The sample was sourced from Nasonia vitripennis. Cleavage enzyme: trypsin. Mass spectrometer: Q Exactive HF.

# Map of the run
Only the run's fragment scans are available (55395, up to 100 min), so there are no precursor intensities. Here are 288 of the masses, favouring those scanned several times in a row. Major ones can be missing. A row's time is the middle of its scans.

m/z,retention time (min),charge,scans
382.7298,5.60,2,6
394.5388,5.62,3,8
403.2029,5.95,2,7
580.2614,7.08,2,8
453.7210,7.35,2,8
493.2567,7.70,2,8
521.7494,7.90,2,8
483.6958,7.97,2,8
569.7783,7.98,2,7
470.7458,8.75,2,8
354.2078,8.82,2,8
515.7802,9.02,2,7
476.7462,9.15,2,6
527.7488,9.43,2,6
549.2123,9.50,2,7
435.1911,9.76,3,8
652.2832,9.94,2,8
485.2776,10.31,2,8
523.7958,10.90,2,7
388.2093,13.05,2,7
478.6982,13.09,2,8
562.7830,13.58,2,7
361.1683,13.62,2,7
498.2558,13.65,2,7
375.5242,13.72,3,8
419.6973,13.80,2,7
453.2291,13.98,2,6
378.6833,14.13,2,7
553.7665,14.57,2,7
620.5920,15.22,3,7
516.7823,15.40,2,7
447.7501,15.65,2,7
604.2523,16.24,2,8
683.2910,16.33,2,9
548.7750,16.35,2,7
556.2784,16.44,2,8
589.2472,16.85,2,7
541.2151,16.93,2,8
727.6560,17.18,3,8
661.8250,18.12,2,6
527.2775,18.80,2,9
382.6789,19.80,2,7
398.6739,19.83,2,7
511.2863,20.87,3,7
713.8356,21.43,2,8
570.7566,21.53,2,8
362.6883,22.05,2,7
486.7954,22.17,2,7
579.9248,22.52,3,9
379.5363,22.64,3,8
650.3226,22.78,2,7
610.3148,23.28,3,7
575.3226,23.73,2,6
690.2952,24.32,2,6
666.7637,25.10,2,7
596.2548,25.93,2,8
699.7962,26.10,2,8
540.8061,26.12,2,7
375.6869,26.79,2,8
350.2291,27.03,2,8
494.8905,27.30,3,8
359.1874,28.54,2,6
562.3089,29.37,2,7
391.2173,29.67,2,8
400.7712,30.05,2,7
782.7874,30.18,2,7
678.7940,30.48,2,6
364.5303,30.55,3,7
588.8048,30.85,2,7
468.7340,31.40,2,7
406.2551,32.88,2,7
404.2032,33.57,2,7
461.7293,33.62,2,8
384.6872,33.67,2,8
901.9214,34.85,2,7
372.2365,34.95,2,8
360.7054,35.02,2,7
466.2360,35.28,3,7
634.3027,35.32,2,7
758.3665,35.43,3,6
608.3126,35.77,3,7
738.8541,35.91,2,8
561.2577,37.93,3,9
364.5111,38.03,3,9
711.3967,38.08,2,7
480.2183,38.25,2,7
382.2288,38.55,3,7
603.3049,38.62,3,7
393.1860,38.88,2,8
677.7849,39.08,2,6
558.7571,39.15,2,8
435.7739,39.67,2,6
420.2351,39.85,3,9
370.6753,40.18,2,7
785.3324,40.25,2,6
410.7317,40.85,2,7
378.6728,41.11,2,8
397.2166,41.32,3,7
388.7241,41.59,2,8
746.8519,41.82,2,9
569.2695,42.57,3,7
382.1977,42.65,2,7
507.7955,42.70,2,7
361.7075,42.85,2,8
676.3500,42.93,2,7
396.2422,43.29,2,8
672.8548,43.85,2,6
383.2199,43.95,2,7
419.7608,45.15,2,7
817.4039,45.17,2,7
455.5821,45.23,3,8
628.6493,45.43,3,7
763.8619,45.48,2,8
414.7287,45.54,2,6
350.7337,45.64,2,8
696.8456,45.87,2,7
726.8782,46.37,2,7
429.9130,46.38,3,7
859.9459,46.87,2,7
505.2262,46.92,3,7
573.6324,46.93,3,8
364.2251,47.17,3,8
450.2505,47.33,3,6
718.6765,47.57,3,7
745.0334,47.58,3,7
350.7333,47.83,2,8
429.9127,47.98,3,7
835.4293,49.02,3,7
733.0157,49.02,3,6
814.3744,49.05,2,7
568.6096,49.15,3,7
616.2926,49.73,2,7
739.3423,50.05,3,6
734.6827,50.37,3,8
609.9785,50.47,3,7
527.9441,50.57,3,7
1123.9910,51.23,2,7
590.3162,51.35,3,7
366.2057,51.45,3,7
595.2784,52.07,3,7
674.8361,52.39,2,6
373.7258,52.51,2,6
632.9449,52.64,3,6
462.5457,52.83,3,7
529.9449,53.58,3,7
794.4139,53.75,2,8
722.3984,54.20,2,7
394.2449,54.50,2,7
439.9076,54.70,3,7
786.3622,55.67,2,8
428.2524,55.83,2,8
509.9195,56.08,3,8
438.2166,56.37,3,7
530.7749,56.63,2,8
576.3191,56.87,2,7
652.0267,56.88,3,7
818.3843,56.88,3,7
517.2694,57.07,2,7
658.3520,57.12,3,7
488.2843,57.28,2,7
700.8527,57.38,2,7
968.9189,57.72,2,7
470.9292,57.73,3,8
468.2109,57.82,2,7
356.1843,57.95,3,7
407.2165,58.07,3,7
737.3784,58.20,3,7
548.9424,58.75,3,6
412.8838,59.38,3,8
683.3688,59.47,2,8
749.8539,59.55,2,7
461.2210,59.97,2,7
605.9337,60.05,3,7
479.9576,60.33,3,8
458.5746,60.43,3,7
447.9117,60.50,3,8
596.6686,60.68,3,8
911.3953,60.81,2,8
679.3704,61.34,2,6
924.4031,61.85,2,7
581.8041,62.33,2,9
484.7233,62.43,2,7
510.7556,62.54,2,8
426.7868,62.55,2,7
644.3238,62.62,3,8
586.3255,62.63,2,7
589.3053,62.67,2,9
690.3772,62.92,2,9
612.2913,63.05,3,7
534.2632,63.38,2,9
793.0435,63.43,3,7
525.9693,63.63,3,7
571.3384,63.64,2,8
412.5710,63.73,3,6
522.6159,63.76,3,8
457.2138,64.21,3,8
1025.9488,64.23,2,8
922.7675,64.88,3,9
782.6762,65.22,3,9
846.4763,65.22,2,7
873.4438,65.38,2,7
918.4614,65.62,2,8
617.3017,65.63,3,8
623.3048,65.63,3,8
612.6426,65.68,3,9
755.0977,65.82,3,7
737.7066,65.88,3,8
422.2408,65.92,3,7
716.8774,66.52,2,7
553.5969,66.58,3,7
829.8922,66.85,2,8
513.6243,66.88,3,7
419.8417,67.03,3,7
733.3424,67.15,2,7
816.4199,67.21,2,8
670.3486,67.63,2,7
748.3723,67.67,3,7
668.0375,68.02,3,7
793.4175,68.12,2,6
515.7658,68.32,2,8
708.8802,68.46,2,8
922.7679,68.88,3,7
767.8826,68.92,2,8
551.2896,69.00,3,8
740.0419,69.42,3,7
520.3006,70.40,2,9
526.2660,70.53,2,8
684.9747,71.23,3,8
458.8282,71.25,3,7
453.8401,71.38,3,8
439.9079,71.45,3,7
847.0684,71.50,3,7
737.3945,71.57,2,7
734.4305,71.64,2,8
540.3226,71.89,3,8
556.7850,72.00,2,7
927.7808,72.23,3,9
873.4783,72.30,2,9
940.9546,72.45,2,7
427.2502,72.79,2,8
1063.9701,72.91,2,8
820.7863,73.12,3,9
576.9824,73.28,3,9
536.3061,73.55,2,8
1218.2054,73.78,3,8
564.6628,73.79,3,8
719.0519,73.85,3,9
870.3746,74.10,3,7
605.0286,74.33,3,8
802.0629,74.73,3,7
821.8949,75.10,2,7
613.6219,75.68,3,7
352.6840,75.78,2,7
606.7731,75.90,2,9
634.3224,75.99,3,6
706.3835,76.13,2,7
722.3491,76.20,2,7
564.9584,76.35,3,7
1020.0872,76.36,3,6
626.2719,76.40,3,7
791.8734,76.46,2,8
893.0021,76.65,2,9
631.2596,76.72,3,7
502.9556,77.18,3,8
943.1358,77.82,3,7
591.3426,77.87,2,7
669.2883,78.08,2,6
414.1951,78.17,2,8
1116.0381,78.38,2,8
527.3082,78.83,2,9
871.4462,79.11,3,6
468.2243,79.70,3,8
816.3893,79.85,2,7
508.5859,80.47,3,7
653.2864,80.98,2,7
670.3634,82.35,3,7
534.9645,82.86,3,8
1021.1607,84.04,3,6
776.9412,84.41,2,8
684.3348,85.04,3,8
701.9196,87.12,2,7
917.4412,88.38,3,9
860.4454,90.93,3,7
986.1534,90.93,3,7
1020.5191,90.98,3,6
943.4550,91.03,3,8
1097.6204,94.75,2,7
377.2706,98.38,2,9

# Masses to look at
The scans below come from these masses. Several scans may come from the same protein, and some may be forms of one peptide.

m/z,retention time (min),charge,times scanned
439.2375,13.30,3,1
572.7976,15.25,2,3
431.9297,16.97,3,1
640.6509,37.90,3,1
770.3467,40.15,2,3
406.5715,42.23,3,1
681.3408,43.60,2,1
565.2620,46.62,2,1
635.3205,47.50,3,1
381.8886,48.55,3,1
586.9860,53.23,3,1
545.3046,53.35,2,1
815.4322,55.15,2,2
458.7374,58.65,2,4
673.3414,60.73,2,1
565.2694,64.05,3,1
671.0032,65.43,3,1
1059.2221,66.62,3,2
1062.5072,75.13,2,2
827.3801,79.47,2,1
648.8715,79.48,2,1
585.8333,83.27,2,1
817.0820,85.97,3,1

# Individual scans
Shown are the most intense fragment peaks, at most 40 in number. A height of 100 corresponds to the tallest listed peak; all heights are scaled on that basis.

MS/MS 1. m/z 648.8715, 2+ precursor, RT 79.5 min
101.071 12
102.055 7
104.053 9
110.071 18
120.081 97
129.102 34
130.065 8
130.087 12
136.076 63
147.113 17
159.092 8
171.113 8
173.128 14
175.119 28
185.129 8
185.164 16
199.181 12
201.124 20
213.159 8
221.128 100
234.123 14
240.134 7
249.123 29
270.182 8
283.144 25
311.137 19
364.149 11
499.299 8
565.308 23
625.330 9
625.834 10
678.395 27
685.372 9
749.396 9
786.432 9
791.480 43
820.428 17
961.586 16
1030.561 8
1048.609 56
Assignment: TFSGILLYVQR [99%]
Source protein: Eukaryotic translation initiation factor 3 subunit L (100114220, A0A7M7G384)
Peak labels: y1 = 175.119; y4 = 565.308; y5 = 678.395; y6 = 791.480; y8 = 961.586; y9 = 1048.609; b2 = 249.123; a2 = 221.128; internal GI = 171.113; Imm-Q = 101.071; Imm-F = 120.081; Imm-Y = 136.076

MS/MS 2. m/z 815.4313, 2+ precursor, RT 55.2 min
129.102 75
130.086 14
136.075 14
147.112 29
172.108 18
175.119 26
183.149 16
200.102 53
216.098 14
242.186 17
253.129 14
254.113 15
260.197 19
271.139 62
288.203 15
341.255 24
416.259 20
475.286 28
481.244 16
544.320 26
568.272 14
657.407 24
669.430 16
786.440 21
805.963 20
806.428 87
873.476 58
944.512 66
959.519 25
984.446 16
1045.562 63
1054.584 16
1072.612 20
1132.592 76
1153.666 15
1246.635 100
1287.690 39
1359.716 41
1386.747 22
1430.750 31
Assignment: QAALNSTASELQQLR [99%]
Source protein: Kinesin-like protein (A0A7M7QYI9)
Peak labels: y1 = 175.119; y2 = 288.203; y3 = 416.259; y4 = 544.320; y5 = 657.407; y6 = 786.440; y7 = 873.476; y8 = 944.512; y9 = 1045.562; y10 = 1132.592; y11 = 1246.635; y12 = 1359.716; y13 = 1430.750; b2 = 200.102; b3 = 271.139; b3-H2O = 253.129; b3-NH3 = 254.113; b5-NH3 = 481.244; b6-NH3 = 568.272; a2 = 172.108; p-H2O++ = 806.428
Looks chimeric with: KLVSQLQQEVSQLK [z=2] - y1 = 147.112; b2 = 242.186; y2 = 260.197; b3 = 341.255; y4 = 475.286; b6 = 669.430; y8 = 959.519; b9 = 1054.584; y11 = 1287.690; y12 = 1386.747

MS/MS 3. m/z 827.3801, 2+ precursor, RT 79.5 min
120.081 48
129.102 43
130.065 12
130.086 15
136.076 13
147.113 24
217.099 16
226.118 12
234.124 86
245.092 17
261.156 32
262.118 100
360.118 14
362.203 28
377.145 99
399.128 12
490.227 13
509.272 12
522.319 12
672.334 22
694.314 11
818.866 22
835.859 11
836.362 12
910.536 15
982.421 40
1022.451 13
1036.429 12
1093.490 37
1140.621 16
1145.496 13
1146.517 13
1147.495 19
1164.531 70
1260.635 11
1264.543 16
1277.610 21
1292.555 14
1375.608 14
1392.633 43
Assignment: unidentified

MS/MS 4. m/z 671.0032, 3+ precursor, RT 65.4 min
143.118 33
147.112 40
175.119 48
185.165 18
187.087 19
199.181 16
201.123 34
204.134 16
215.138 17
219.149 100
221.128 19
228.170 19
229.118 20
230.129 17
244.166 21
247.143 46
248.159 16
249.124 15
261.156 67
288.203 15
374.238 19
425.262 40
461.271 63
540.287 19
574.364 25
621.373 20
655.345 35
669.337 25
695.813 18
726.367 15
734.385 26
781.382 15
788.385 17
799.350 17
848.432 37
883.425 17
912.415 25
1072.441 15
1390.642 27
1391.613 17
Assignment: FVVKFPSGGDENC[Carbamidomethyl]ISIGGK [99%]
Source protein: Kinesin-like protein (A0A7M7QYI9)
Peak labels: y1 = 147.112; y2 = 204.134; y3 = 261.156; y4 = 374.238; y5 = 461.271; y6 = 574.364; y7 = 734.385; y8 = 848.432; y14 = 1390.642; y14++ = 695.813; b2 = 247.143; b5 = 621.373; a2 = 219.149; internal IS = 201.123; internal VK = 228.170

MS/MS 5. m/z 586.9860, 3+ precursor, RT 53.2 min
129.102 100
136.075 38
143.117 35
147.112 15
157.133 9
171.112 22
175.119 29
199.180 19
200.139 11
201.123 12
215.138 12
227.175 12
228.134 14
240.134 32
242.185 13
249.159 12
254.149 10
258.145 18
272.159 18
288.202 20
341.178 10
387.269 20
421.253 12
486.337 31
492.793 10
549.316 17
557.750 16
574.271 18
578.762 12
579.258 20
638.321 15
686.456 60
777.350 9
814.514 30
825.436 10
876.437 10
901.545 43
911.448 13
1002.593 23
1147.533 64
Assignment: GSILLKPEENEQVFR [90%]
Source protein: Wiskott-Aldrich syndrome protein (100124250, A0A7M7TB20)
Peak labels: y1 = 175.119; y3 = 421.253; y4 = 549.316; y9 = 1147.533; y9++ = 574.271; y10++ = 638.321; b3 = 258.145; b3-H2O = 240.134
Looks chimeric with: GLTSQTVVVLR [z=2] - b2 = 171.112; b3 = 272.159; y2 = 288.202; y3 = 387.269; y4 = 486.337; y6 = 686.456; y7 = 814.514; y8 = 901.545; y9 = 1002.593

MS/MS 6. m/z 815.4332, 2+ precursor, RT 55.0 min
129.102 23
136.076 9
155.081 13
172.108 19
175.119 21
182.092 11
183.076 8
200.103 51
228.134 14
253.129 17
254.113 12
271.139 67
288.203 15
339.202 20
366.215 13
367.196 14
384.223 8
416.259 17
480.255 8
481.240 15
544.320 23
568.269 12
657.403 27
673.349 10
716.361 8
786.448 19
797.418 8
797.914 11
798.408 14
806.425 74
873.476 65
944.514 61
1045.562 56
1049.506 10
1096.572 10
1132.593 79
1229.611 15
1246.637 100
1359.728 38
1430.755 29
The same precursor as scan 2 and at about the same time. Recurring here: scan 2's y6, y7, y8, y9, y10, y11, y12 and y13.
Assignment: QAALNSTASELQQLR [99%]
Source protein: Kinesin-like protein (A0A7M7QYI9)
Peak labels: y1 = 175.119; y2 = 288.203; y3 = 416.259; y4 = 544.320; y5 = 657.403; y6 = 786.448; y7 = 873.476; y8 = 944.514; y9 = 1045.562; y10 = 1132.593; y11 = 1246.637; y12 = 1359.728; y13 = 1430.755; b2 = 200.103; b3 = 271.139; b4 = 384.223; y11-NH3 = 1229.611; b2-H2O = 182.092; b2-NH3 = 183.076; b3-H2O = 253.129; b3-NH3 = 254.113; b4-H2O = 366.215; b4-NH3 = 367.196; b5-H2O = 480.255; b5-NH3 = 481.240; b6-NH3 = 568.269; a2 = 172.108; p-H2O++ = 806.425; internal LN = 228.134

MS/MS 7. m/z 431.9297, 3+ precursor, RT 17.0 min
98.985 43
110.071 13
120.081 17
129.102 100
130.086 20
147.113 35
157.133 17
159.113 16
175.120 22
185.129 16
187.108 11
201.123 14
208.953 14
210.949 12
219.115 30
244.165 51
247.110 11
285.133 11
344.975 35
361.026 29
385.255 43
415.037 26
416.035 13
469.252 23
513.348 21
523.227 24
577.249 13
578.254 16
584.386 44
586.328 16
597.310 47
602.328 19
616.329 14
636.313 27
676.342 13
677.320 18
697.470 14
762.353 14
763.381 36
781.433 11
Assignment: RGPSAQIAKPIR [99%]
Source protein: Kinesin-like protein (A0A7M7QYI9)
Peak labels: y1 = 175.120; y3 = 385.255; y4 = 513.348; y5 = 584.386; y6 = 697.470; b5 = 469.252; b6 = 597.310; b8 = 781.433

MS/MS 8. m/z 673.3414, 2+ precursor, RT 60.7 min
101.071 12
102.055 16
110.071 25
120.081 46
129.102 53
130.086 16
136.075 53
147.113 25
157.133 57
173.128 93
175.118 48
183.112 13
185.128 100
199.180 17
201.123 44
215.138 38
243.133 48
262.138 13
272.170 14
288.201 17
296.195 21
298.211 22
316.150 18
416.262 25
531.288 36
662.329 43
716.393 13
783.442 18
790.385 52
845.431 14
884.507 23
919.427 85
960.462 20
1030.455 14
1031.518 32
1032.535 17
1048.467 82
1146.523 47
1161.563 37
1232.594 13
Assignment: LALEEQMDQLR [99%]
Source protein: Kinesin-like protein (A0A7M7QYI9)
Peak labels: y1 = 175.118; y2 = 288.201; y3 = 416.262; y4 = 531.288; y5 = 662.329; y6 = 790.385; y7 = 919.427; y8 = 1048.467; y9 = 1161.563; y10 = 1232.594; b2 = 185.128; b3 = 298.211; y8-H2O = 1030.455; a2 = 157.133; internal LE-CO = 215.138; internal LE = 243.133; Imm-Q = 101.071; Imm-E = 102.055
Looks chimeric with: SIDADELEAIDR [z=2] - b2 = 201.123; b3 = 316.150; y6 = 716.393; y7 = 845.431; y8 = 960.462; y10 = 1146.523

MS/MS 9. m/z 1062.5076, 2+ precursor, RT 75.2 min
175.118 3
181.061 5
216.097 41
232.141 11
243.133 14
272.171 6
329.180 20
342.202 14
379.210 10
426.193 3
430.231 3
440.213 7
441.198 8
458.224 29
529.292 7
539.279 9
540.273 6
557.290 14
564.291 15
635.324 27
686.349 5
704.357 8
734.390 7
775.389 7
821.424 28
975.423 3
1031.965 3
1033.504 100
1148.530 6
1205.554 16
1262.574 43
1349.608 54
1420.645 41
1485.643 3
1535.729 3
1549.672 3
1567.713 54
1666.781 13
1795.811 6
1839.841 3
Assignment: SQLEVFASGGDPDSVAGQFGR [99%]
Source protein: Eukaryotic translation initiation factor 3 subunit L (100114220, A0A7M7G384)
Peak labels: y1 = 175.118; y2 = 232.141; y3 = 379.210; y5 = 564.291; y6 = 635.324; y7 = 734.390; y8 = 821.424; y10 = 1033.504; y11 = 1148.530; y12 = 1205.554; y13 = 1262.574; y14 = 1349.608; y15 = 1420.645; y16 = 1567.713; y17 = 1666.781; y18 = 1795.811; b2 = 216.097; b3 = 329.180; b4 = 458.224; b5 = 557.290; b6 = 704.357; b7 = 775.389; b4-H2O = 440.213; b4-NH3 = 441.198; b5-H2O = 539.279; b6-H2O = 686.349; a4 = 430.231; internal LE = 243.133; internal LEV = 342.202

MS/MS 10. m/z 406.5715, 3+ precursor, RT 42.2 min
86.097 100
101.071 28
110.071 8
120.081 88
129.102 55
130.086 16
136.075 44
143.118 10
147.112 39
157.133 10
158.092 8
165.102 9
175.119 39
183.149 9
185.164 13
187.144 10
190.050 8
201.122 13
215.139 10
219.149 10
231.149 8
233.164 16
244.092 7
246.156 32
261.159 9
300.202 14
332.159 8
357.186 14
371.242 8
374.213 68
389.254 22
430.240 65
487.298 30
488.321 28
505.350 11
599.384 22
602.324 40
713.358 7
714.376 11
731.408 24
Assignment: KLFVQDLQAR [99%]
Source protein: Kinesin-like protein (A0A7M7QYI9)
Peak labels: y1 = 175.119; y2 = 246.156; y3 = 374.213; y4 = 487.298; y5 = 602.324; b3 = 389.254; b4 = 488.321; b6 = 731.408; y1-NH3 = 158.092; y3-NH3 = 357.186; y6-NH3 = 713.358; b3-H2O = 371.242; b6-NH3 = 714.376; internal LF-CO = 233.164; internal QD = 244.092; internal LF = 261.159; Imm-L/I = 86.097; Imm-Q = 101.071; Imm-F = 120.081

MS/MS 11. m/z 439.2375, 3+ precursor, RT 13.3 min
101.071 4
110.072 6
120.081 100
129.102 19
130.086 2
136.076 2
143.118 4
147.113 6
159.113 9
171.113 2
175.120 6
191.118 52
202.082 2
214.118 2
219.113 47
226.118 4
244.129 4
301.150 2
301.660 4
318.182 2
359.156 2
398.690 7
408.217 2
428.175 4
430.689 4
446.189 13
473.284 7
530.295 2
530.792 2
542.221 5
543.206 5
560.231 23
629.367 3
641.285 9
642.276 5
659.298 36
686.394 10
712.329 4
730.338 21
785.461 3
Assignment: AGQHHVGGVNAIR [90%]
Source protein: Kinesin-like protein (A0A7M7QYI9)
Peak labels: y1 = 175.120; y4 = 473.284; y6 = 629.367; y7 = 686.394; y8 = 785.461; y10++ = 530.295; a2 = 101.071; Imm-H = 110.072; y10++ iso1 = 530.792

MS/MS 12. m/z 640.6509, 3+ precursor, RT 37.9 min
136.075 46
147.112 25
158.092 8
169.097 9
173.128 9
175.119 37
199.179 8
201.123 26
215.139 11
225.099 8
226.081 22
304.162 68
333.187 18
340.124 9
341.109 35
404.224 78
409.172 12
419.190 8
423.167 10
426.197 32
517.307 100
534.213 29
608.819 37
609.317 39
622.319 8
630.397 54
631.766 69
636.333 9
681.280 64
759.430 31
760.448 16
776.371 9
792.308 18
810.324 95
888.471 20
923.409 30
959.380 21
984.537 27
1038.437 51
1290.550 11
Assignment: LKEQM[Oxidation]EEQEELIASAR [90%]
Source protein: Kinesin-like protein (A0A7M7QYI9)
Peak labels: y1 = 175.119; y3 = 333.187; y4 = 404.224; y5 = 517.307; y6 = 630.397; y7 = 759.430; y8 = 888.471; b10 = 1290.550; y1-NH3 = 158.092
Looks chimeric with: QNDIEFDDER [z=2] - y2 = 304.162; y3 = 419.190; y4 = 534.213; y5 = 681.280; y6 = 810.324; y7 = 923.409; y8 = 1038.437

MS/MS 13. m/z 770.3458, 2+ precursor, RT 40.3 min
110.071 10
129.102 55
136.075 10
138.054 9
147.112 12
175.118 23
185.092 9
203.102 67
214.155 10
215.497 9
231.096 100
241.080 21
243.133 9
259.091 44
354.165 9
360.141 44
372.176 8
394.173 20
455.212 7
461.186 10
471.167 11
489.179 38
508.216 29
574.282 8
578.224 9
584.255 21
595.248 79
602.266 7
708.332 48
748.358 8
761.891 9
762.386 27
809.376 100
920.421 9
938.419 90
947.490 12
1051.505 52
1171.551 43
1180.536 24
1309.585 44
Assignment: TEEELETLSNC[Carbamidomethyl]SK [99%]
Source protein: Eukaryotic translation initiation factor 3 subunit L (100114220, A0A7M7G384)
Peak labels: y1 = 147.112; y3 = 394.173; y4 = 508.216; y5 = 595.248; y6 = 708.332; y7 = 809.376; y8 = 938.419; y9 = 1051.505; y10 = 1180.536; y11 = 1309.585; b2 = 231.096; b3 = 360.141; b4 = 489.179; b5 = 602.266; y1-H2O = 129.102; y5-NH3 = 578.224; b4-H2O = 471.167; b5-H2O = 584.255; a2 = 203.102; a4 = 461.186; internal EE-H2O = 241.080; internal EL = 243.133; internal EE = 259.091; internal EEL-H2O = 354.165; internal EEL = 372.176

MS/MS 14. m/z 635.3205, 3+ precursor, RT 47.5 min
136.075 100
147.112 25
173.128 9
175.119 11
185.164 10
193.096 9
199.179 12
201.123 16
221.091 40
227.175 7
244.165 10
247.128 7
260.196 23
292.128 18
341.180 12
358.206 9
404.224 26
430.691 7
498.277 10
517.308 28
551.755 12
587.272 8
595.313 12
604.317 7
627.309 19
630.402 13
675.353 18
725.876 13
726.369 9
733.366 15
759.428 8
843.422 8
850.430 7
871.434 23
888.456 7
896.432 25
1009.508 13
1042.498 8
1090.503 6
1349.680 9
Compared with scan 12, this peptide measures about 15.99 Da lighter. Recurring here: that scan's y1, y4, y5, y6 and y7.
Assignment: LKEQMEEQEELIASAR [90%]
Source protein: Kinesin-like protein (A0A7M7QYI9)
Peak labels: y1 = 175.119; y4 = 404.224; y5 = 517.308; y6 = 630.402; y7 = 759.428

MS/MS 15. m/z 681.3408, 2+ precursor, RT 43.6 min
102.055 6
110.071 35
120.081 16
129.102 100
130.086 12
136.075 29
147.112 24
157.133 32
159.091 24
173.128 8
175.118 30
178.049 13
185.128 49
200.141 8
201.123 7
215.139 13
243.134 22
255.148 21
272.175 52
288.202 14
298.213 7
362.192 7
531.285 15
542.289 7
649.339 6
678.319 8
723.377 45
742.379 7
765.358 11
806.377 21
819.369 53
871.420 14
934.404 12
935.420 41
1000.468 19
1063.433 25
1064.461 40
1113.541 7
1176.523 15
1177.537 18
Relative to scan 8, the neutral mass is about 16.00 Da heavier. Shared peaks include scan 8's b2, b3, y1, y2 and y4. Shifted by that mass: scan 8's y5 to 678.319, y6 to 806.377, y7 to 935.420, y8 to 1064.461, y9 to 1177.537.
Assignment: LALEEQM[Oxidation]DQLR [99%]
Source protein: Kinesin-like protein (A0A7M7QYI9)
Peak labels: y1 = 175.118; y2 = 288.202; y4 = 531.285; y5 = 678.319; y6 = 806.377; y7 = 935.420; y8 = 1064.461; y9 = 1177.537; b2 = 185.128; b3 = 298.213; y6-CH4SO = 742.379; y7-CH4SO = 871.420; y8-CH4SO = 1000.468; y9-CH4SO = 1113.541; a2 = 157.133; p-CH4SO++ = 649.339; Imm-E = 102.055

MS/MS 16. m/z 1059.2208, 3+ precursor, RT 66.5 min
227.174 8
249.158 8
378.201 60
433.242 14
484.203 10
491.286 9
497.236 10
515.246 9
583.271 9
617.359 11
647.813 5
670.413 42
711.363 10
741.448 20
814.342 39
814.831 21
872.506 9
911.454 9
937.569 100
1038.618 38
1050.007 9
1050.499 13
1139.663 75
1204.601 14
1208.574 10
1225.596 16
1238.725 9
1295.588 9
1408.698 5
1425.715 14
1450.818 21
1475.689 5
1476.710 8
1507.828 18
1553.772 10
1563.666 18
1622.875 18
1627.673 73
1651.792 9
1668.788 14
Assignment: QGETVKPEEQVSLQDGPDVTTPVAPVVEVK [90%]
Source protein: Kinesin-like protein (A0A7M7QYI9)
Peak labels: y6 = 670.413; y7 = 741.448; y9 = 937.569; y10 = 1038.618; y11 = 1139.663; y12 = 1238.725; y14 = 1450.818; y15 = 1507.828; y16 = 1622.875; b5 = 515.246; b11 = 1225.596; b13 = 1425.715; b14 = 1553.772; b15 = 1668.788; b5-H2O = 497.236; b11-NH3 = 1208.574; b12-NH3 = 1295.588; b12-H2O++ = 647.813; b13-NH3 = 1408.698; b15-NH3 = 1651.792; internal PEEQ = 484.203; internal PEEQV = 583.271

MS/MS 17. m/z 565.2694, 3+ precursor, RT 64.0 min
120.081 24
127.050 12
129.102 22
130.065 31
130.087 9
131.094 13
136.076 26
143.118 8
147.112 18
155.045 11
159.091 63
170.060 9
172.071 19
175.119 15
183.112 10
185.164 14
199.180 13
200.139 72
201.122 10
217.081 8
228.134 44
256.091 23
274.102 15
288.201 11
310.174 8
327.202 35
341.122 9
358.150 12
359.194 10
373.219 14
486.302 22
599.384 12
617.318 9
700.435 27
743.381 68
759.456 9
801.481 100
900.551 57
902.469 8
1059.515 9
Assignment: unknown
Several fragments fit a peptide of similar m/z: NLVTTIIPTR [z=2] - y1 = 175.119; b2 = 228.134; b3 = 327.202; y3 = 373.219; y4 = 486.302; y5 = 599.384; y6 = 700.435; y7 = 801.481; y8 = 900.551

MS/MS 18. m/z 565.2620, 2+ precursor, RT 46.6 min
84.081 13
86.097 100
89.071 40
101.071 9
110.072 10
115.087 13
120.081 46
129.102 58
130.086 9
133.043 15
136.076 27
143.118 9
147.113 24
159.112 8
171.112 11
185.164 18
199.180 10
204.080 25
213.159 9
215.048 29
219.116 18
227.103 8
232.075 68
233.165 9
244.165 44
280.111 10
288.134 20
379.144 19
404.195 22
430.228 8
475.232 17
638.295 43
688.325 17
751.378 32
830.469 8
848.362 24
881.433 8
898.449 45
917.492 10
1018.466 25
Assignment: AC[Carbamidomethyl]FLYAC[Carbamidomethyl]PK [99%]
Source protein: Eukaryotic translation initiation factor 3 subunit L (100114220, A0A7M7G384)
Peak labels: y1 = 147.113; y2 = 244.165; y3 = 404.195; y4 = 475.232; y5 = 638.295; y6 = 751.378; y7 = 898.449; b2 = 232.075; b3 = 379.144; y1-H2O = 129.102; y1-NH3 = 130.086; a2 = 204.080; Imm-K-NH3 = 84.081; Imm-L/I = 86.097; Imm-F = 120.081; Imm-C(cam) = 133.043; Imm-Y = 136.076

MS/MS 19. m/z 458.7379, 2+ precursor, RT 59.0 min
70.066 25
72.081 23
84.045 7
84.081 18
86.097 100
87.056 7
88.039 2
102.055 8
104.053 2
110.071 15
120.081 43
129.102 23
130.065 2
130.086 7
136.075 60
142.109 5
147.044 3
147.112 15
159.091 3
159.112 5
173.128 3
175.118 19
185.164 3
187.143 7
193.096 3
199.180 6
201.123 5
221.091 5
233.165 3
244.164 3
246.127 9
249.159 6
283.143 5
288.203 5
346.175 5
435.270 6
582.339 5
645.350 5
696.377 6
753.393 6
Assignment: YGNFFIR [99%]
Source protein: Eukaryotic translation initiation factor 3 subunit L (100114220, A0A7M7G384)
Peak labels: y1 = 175.118; y2 = 288.203; y3 = 435.270; y4 = 582.339; y5 = 696.377; y6 = 753.393; b2 = 221.091; a2 = 193.096; Imm-L/I = 86.097; Imm-N = 87.056; Imm-F = 120.081; Imm-Y = 136.075

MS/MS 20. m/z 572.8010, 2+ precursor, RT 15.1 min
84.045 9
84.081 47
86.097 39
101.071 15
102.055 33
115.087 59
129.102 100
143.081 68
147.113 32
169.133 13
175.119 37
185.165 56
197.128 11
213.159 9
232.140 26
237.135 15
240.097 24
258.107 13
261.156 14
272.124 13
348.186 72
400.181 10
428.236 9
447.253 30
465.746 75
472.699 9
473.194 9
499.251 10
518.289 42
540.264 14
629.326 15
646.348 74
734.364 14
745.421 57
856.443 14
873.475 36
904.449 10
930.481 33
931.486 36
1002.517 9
Assignment: AAEQVQAVSNK [99%]
Source protein: Kinesin-like protein (A0A7M7QYI9)
Peak labels: y1 = 147.113; y2 = 261.156; y3 = 348.186; y4 = 447.253; y5 = 518.289; y6 = 646.348; y7 = 745.421; y8 = 873.475; y9 = 1002.517; b2 = 143.081; b3 = 272.124; b4 = 400.181; b5 = 499.251; y1-H2O = 129.102; y6-NH3 = 629.326; y8-NH3 = 856.443; y8-H2O++ = 428.236; a2 = 115.087; internal EQ-H2O = 240.097; internal EQ = 258.107; Imm-E-H2O = 84.045; Imm-K-NH3 = 84.081; Imm-Q = 101.071; Imm-E = 102.055

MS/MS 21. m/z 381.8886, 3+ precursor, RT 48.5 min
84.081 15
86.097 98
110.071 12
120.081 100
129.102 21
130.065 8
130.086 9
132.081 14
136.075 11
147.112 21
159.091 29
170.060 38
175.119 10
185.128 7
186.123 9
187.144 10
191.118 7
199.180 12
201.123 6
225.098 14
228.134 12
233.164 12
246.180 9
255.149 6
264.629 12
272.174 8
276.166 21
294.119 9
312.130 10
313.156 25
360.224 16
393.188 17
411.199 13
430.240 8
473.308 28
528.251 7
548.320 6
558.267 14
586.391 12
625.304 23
Assignment: SHSVFLINVK [99%]
Source protein: Kinesin-like protein (A0A7M7QYI9)
Peak labels: y1 = 147.112; y2 = 246.180; y3 = 360.224; y4 = 473.308; y5 = 586.391; b2 = 225.098; b3 = 312.130; b4 = 411.199; b5 = 558.267; y1-H2O = 129.102; y1-NH3 = 130.086; b3-H2O = 294.119; b4-H2O = 393.188; internal IN = 228.134; Imm-K-NH3 = 84.081; Imm-L/I = 86.097; Imm-H = 110.071; Imm-F = 120.081

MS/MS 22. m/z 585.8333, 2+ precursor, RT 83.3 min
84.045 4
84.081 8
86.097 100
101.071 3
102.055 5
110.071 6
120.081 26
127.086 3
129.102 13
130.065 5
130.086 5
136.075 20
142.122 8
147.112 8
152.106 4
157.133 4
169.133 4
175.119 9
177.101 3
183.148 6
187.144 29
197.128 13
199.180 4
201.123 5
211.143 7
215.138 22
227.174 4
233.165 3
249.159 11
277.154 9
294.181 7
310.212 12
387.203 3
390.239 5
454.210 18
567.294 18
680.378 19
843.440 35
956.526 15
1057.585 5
Assignment: LTIYLLC[Carbamidomethyl]FK [99%]
Source protein: Eukaryotic translation initiation factor 3 subunit L (100114220, A0A7M7G384)
Peak labels: y1 = 147.112; y2 = 294.181; y3 = 454.210; y4 = 567.294; y5 = 680.378; y6 = 843.440; y7 = 956.526; b2 = 215.138; y1-H2O = 129.102; y1-NH3 = 130.086; y2-NH3 = 277.154; b2-H2O = 197.128; b3-H2O = 310.212; a2 = 187.144; internal LL-CO = 199.180; internal LL = 227.174; internal LLC[Carbamidomethyl] = 387.203; internal IYL = 390.239; Imm-K-NH3 = 84.081; Imm-L/I = 86.097; Imm-F = 120.081; Imm-Y = 136.075

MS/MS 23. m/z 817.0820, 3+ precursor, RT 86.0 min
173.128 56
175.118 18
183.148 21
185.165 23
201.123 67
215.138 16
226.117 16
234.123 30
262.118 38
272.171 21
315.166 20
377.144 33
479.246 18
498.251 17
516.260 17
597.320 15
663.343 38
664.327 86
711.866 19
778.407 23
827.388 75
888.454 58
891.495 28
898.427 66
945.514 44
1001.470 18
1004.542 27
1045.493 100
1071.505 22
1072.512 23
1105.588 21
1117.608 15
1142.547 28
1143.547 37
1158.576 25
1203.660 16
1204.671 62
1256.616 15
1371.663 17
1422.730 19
Assignment: SIVTDVLAGYNGTIFAYGQTSSGK [90%]
Source protein: Kinesin-like protein (A0A7M7QYI9)
Peak labels: y5 = 479.246; y7 = 664.327; y8 = 827.388; y9 = 898.427; y10 = 1045.493; y11 = 1158.576; b2 = 201.123; b5 = 516.260; b5-H2O = 498.251; b6-H2O = 597.320; a2 = 173.128; internal TI = 215.138
Looks chimeric with: LVGPYDVLC[Carbamidomethyl]GLITSK [z=2] - y7 = 778.407; y8 = 891.495; y10 = 1105.588; y13 = 1422.730

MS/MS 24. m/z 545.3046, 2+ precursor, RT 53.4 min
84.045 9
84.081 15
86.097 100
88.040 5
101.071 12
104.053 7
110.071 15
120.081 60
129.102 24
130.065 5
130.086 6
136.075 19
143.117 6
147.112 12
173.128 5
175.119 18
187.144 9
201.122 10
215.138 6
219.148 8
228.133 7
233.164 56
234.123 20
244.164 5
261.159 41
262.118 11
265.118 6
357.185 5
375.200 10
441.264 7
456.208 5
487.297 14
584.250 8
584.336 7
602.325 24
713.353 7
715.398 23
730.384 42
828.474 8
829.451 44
Relative to scan 10, the neutral mass is about 128.10 Da lighter. Shared peaks include that scan's y1, y4 and y5. Shifted by that mass: scan 10's b3 to 261.159 (b2 here).
Assignment: LFVQDLQAR [99%]
Source protein: Kinesin-like protein (A0A7M7QYI9)
Peak labels: y1 = 175.119; y4 = 487.297; y5 = 602.325; y6 = 730.384; y7 = 829.451; b2 = 261.159; y3-NH3 = 357.185; y6-NH3 = 713.353; a2 = 233.164; internal VQ = 228.133; internal FVQ = 375.200; Imm-Q-NH3 = 84.045; Imm-L/I = 86.097; Imm-D = 88.040; Imm-Q = 101.071; Imm-F = 120.081

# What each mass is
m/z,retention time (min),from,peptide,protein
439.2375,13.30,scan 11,AGQHHVGGVNAIR,Kinesin-like protein (A0A7M7QYI9)
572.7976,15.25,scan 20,AAEQVQAVSNK,Kinesin-like protein (A0A7M7QYI9)
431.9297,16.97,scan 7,RGPSAQIAKPIR,Kinesin-like protein (A0A7M7QYI9)
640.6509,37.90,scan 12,LKEQM[Oxidation]EEQEELIASAR,Kinesin-like protein (A0A7M7QYI9)
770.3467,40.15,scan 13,TEEELETLSNC[Carbamidomethyl]SK,Eukaryotic translation initiation factor 3 subunit L (A0A7M7G384)
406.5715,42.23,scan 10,KLFVQDLQAR,Kinesin-like protein (A0A7M7QYI9)
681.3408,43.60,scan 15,LALEEQM[Oxidation]DQLR,Kinesin-like protein (A0A7M7QYI9)
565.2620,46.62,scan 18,AC[Carbamidomethyl]FLYAC[Carbamidomethyl]PK,Eukaryotic translation initiation factor 3 subunit L (A0A7M7G384)
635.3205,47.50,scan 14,LKEQMEEQEELIASAR,Kinesin-like protein (A0A7M7QYI9)
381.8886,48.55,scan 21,SHSVFLINVK,Kinesin-like protein (A0A7M7QYI9)
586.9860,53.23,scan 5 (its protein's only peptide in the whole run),GSILLKPEENEQVFR,Wiskott-Aldrich syndrome protein (A0A7M7TB20) (rests on one peptide)
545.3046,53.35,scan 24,LFVQDLQAR,Kinesin-like protein (A0A7M7QYI9)
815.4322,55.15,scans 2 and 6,QAALNSTASELQQLR,Kinesin-like protein (A0A7M7QYI9)
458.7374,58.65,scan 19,YGNFFIR,Eukaryotic translation initiation factor 3 subunit L (A0A7M7G384)
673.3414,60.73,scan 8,LALEEQMDQLR,Kinesin-like protein (A0A7M7QYI9)
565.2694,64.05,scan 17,unknown,-
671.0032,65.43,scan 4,FVVKFPSGGDENC[Carbamidomethyl]ISIGGK,Kinesin-like protein (A0A7M7QYI9)
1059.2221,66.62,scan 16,QGETVKPEEQVSLQDGPDVTTPVAPVVEVK,Kinesin-like protein (A0A7M7QYI9)
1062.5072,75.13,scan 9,SQLEVFASGGDPDSVAGQFGR,Eukaryotic translation initiation factor 3 subunit L (A0A7M7G384)
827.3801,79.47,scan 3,unknown,-
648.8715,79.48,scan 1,TFSGILLYVQR,Eukaryotic translation initiation factor 3 subunit L (A0A7M7G384)
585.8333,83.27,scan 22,LTIYLLC[Carbamidomethyl]FK,Eukaryotic translation initiation factor 3 subunit L (A0A7M7G384)
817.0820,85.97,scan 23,SIVTDVLAGYNGTIFAYGQTSSGK,Kinesin-like protein (A0A7M7QYI9)

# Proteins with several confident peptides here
- Scans 1, 9, 13, 18, 19 and 22: 6 peptides of Eukaryotic translation initiation factor 3 subunit L (100114220, A0A7M7G384). These scans cover residues 172-184, 206-226, 299-309, 376-384, 466-474 and 519-525 of its 542 residues.
- Scans 2, 4, 6, 7, 8, 10, 11, 12, 14, 15, 16, 20, 21, 23 and 24: 12 peptides of Kinesin-like protein (A0A7M7QYI9). These scans cover residues 37-55, 79-102, 215-224, 382-411, 466-481, 544-558, 695-705, 719-729, 821-830 and 935-959 of its 990 residues.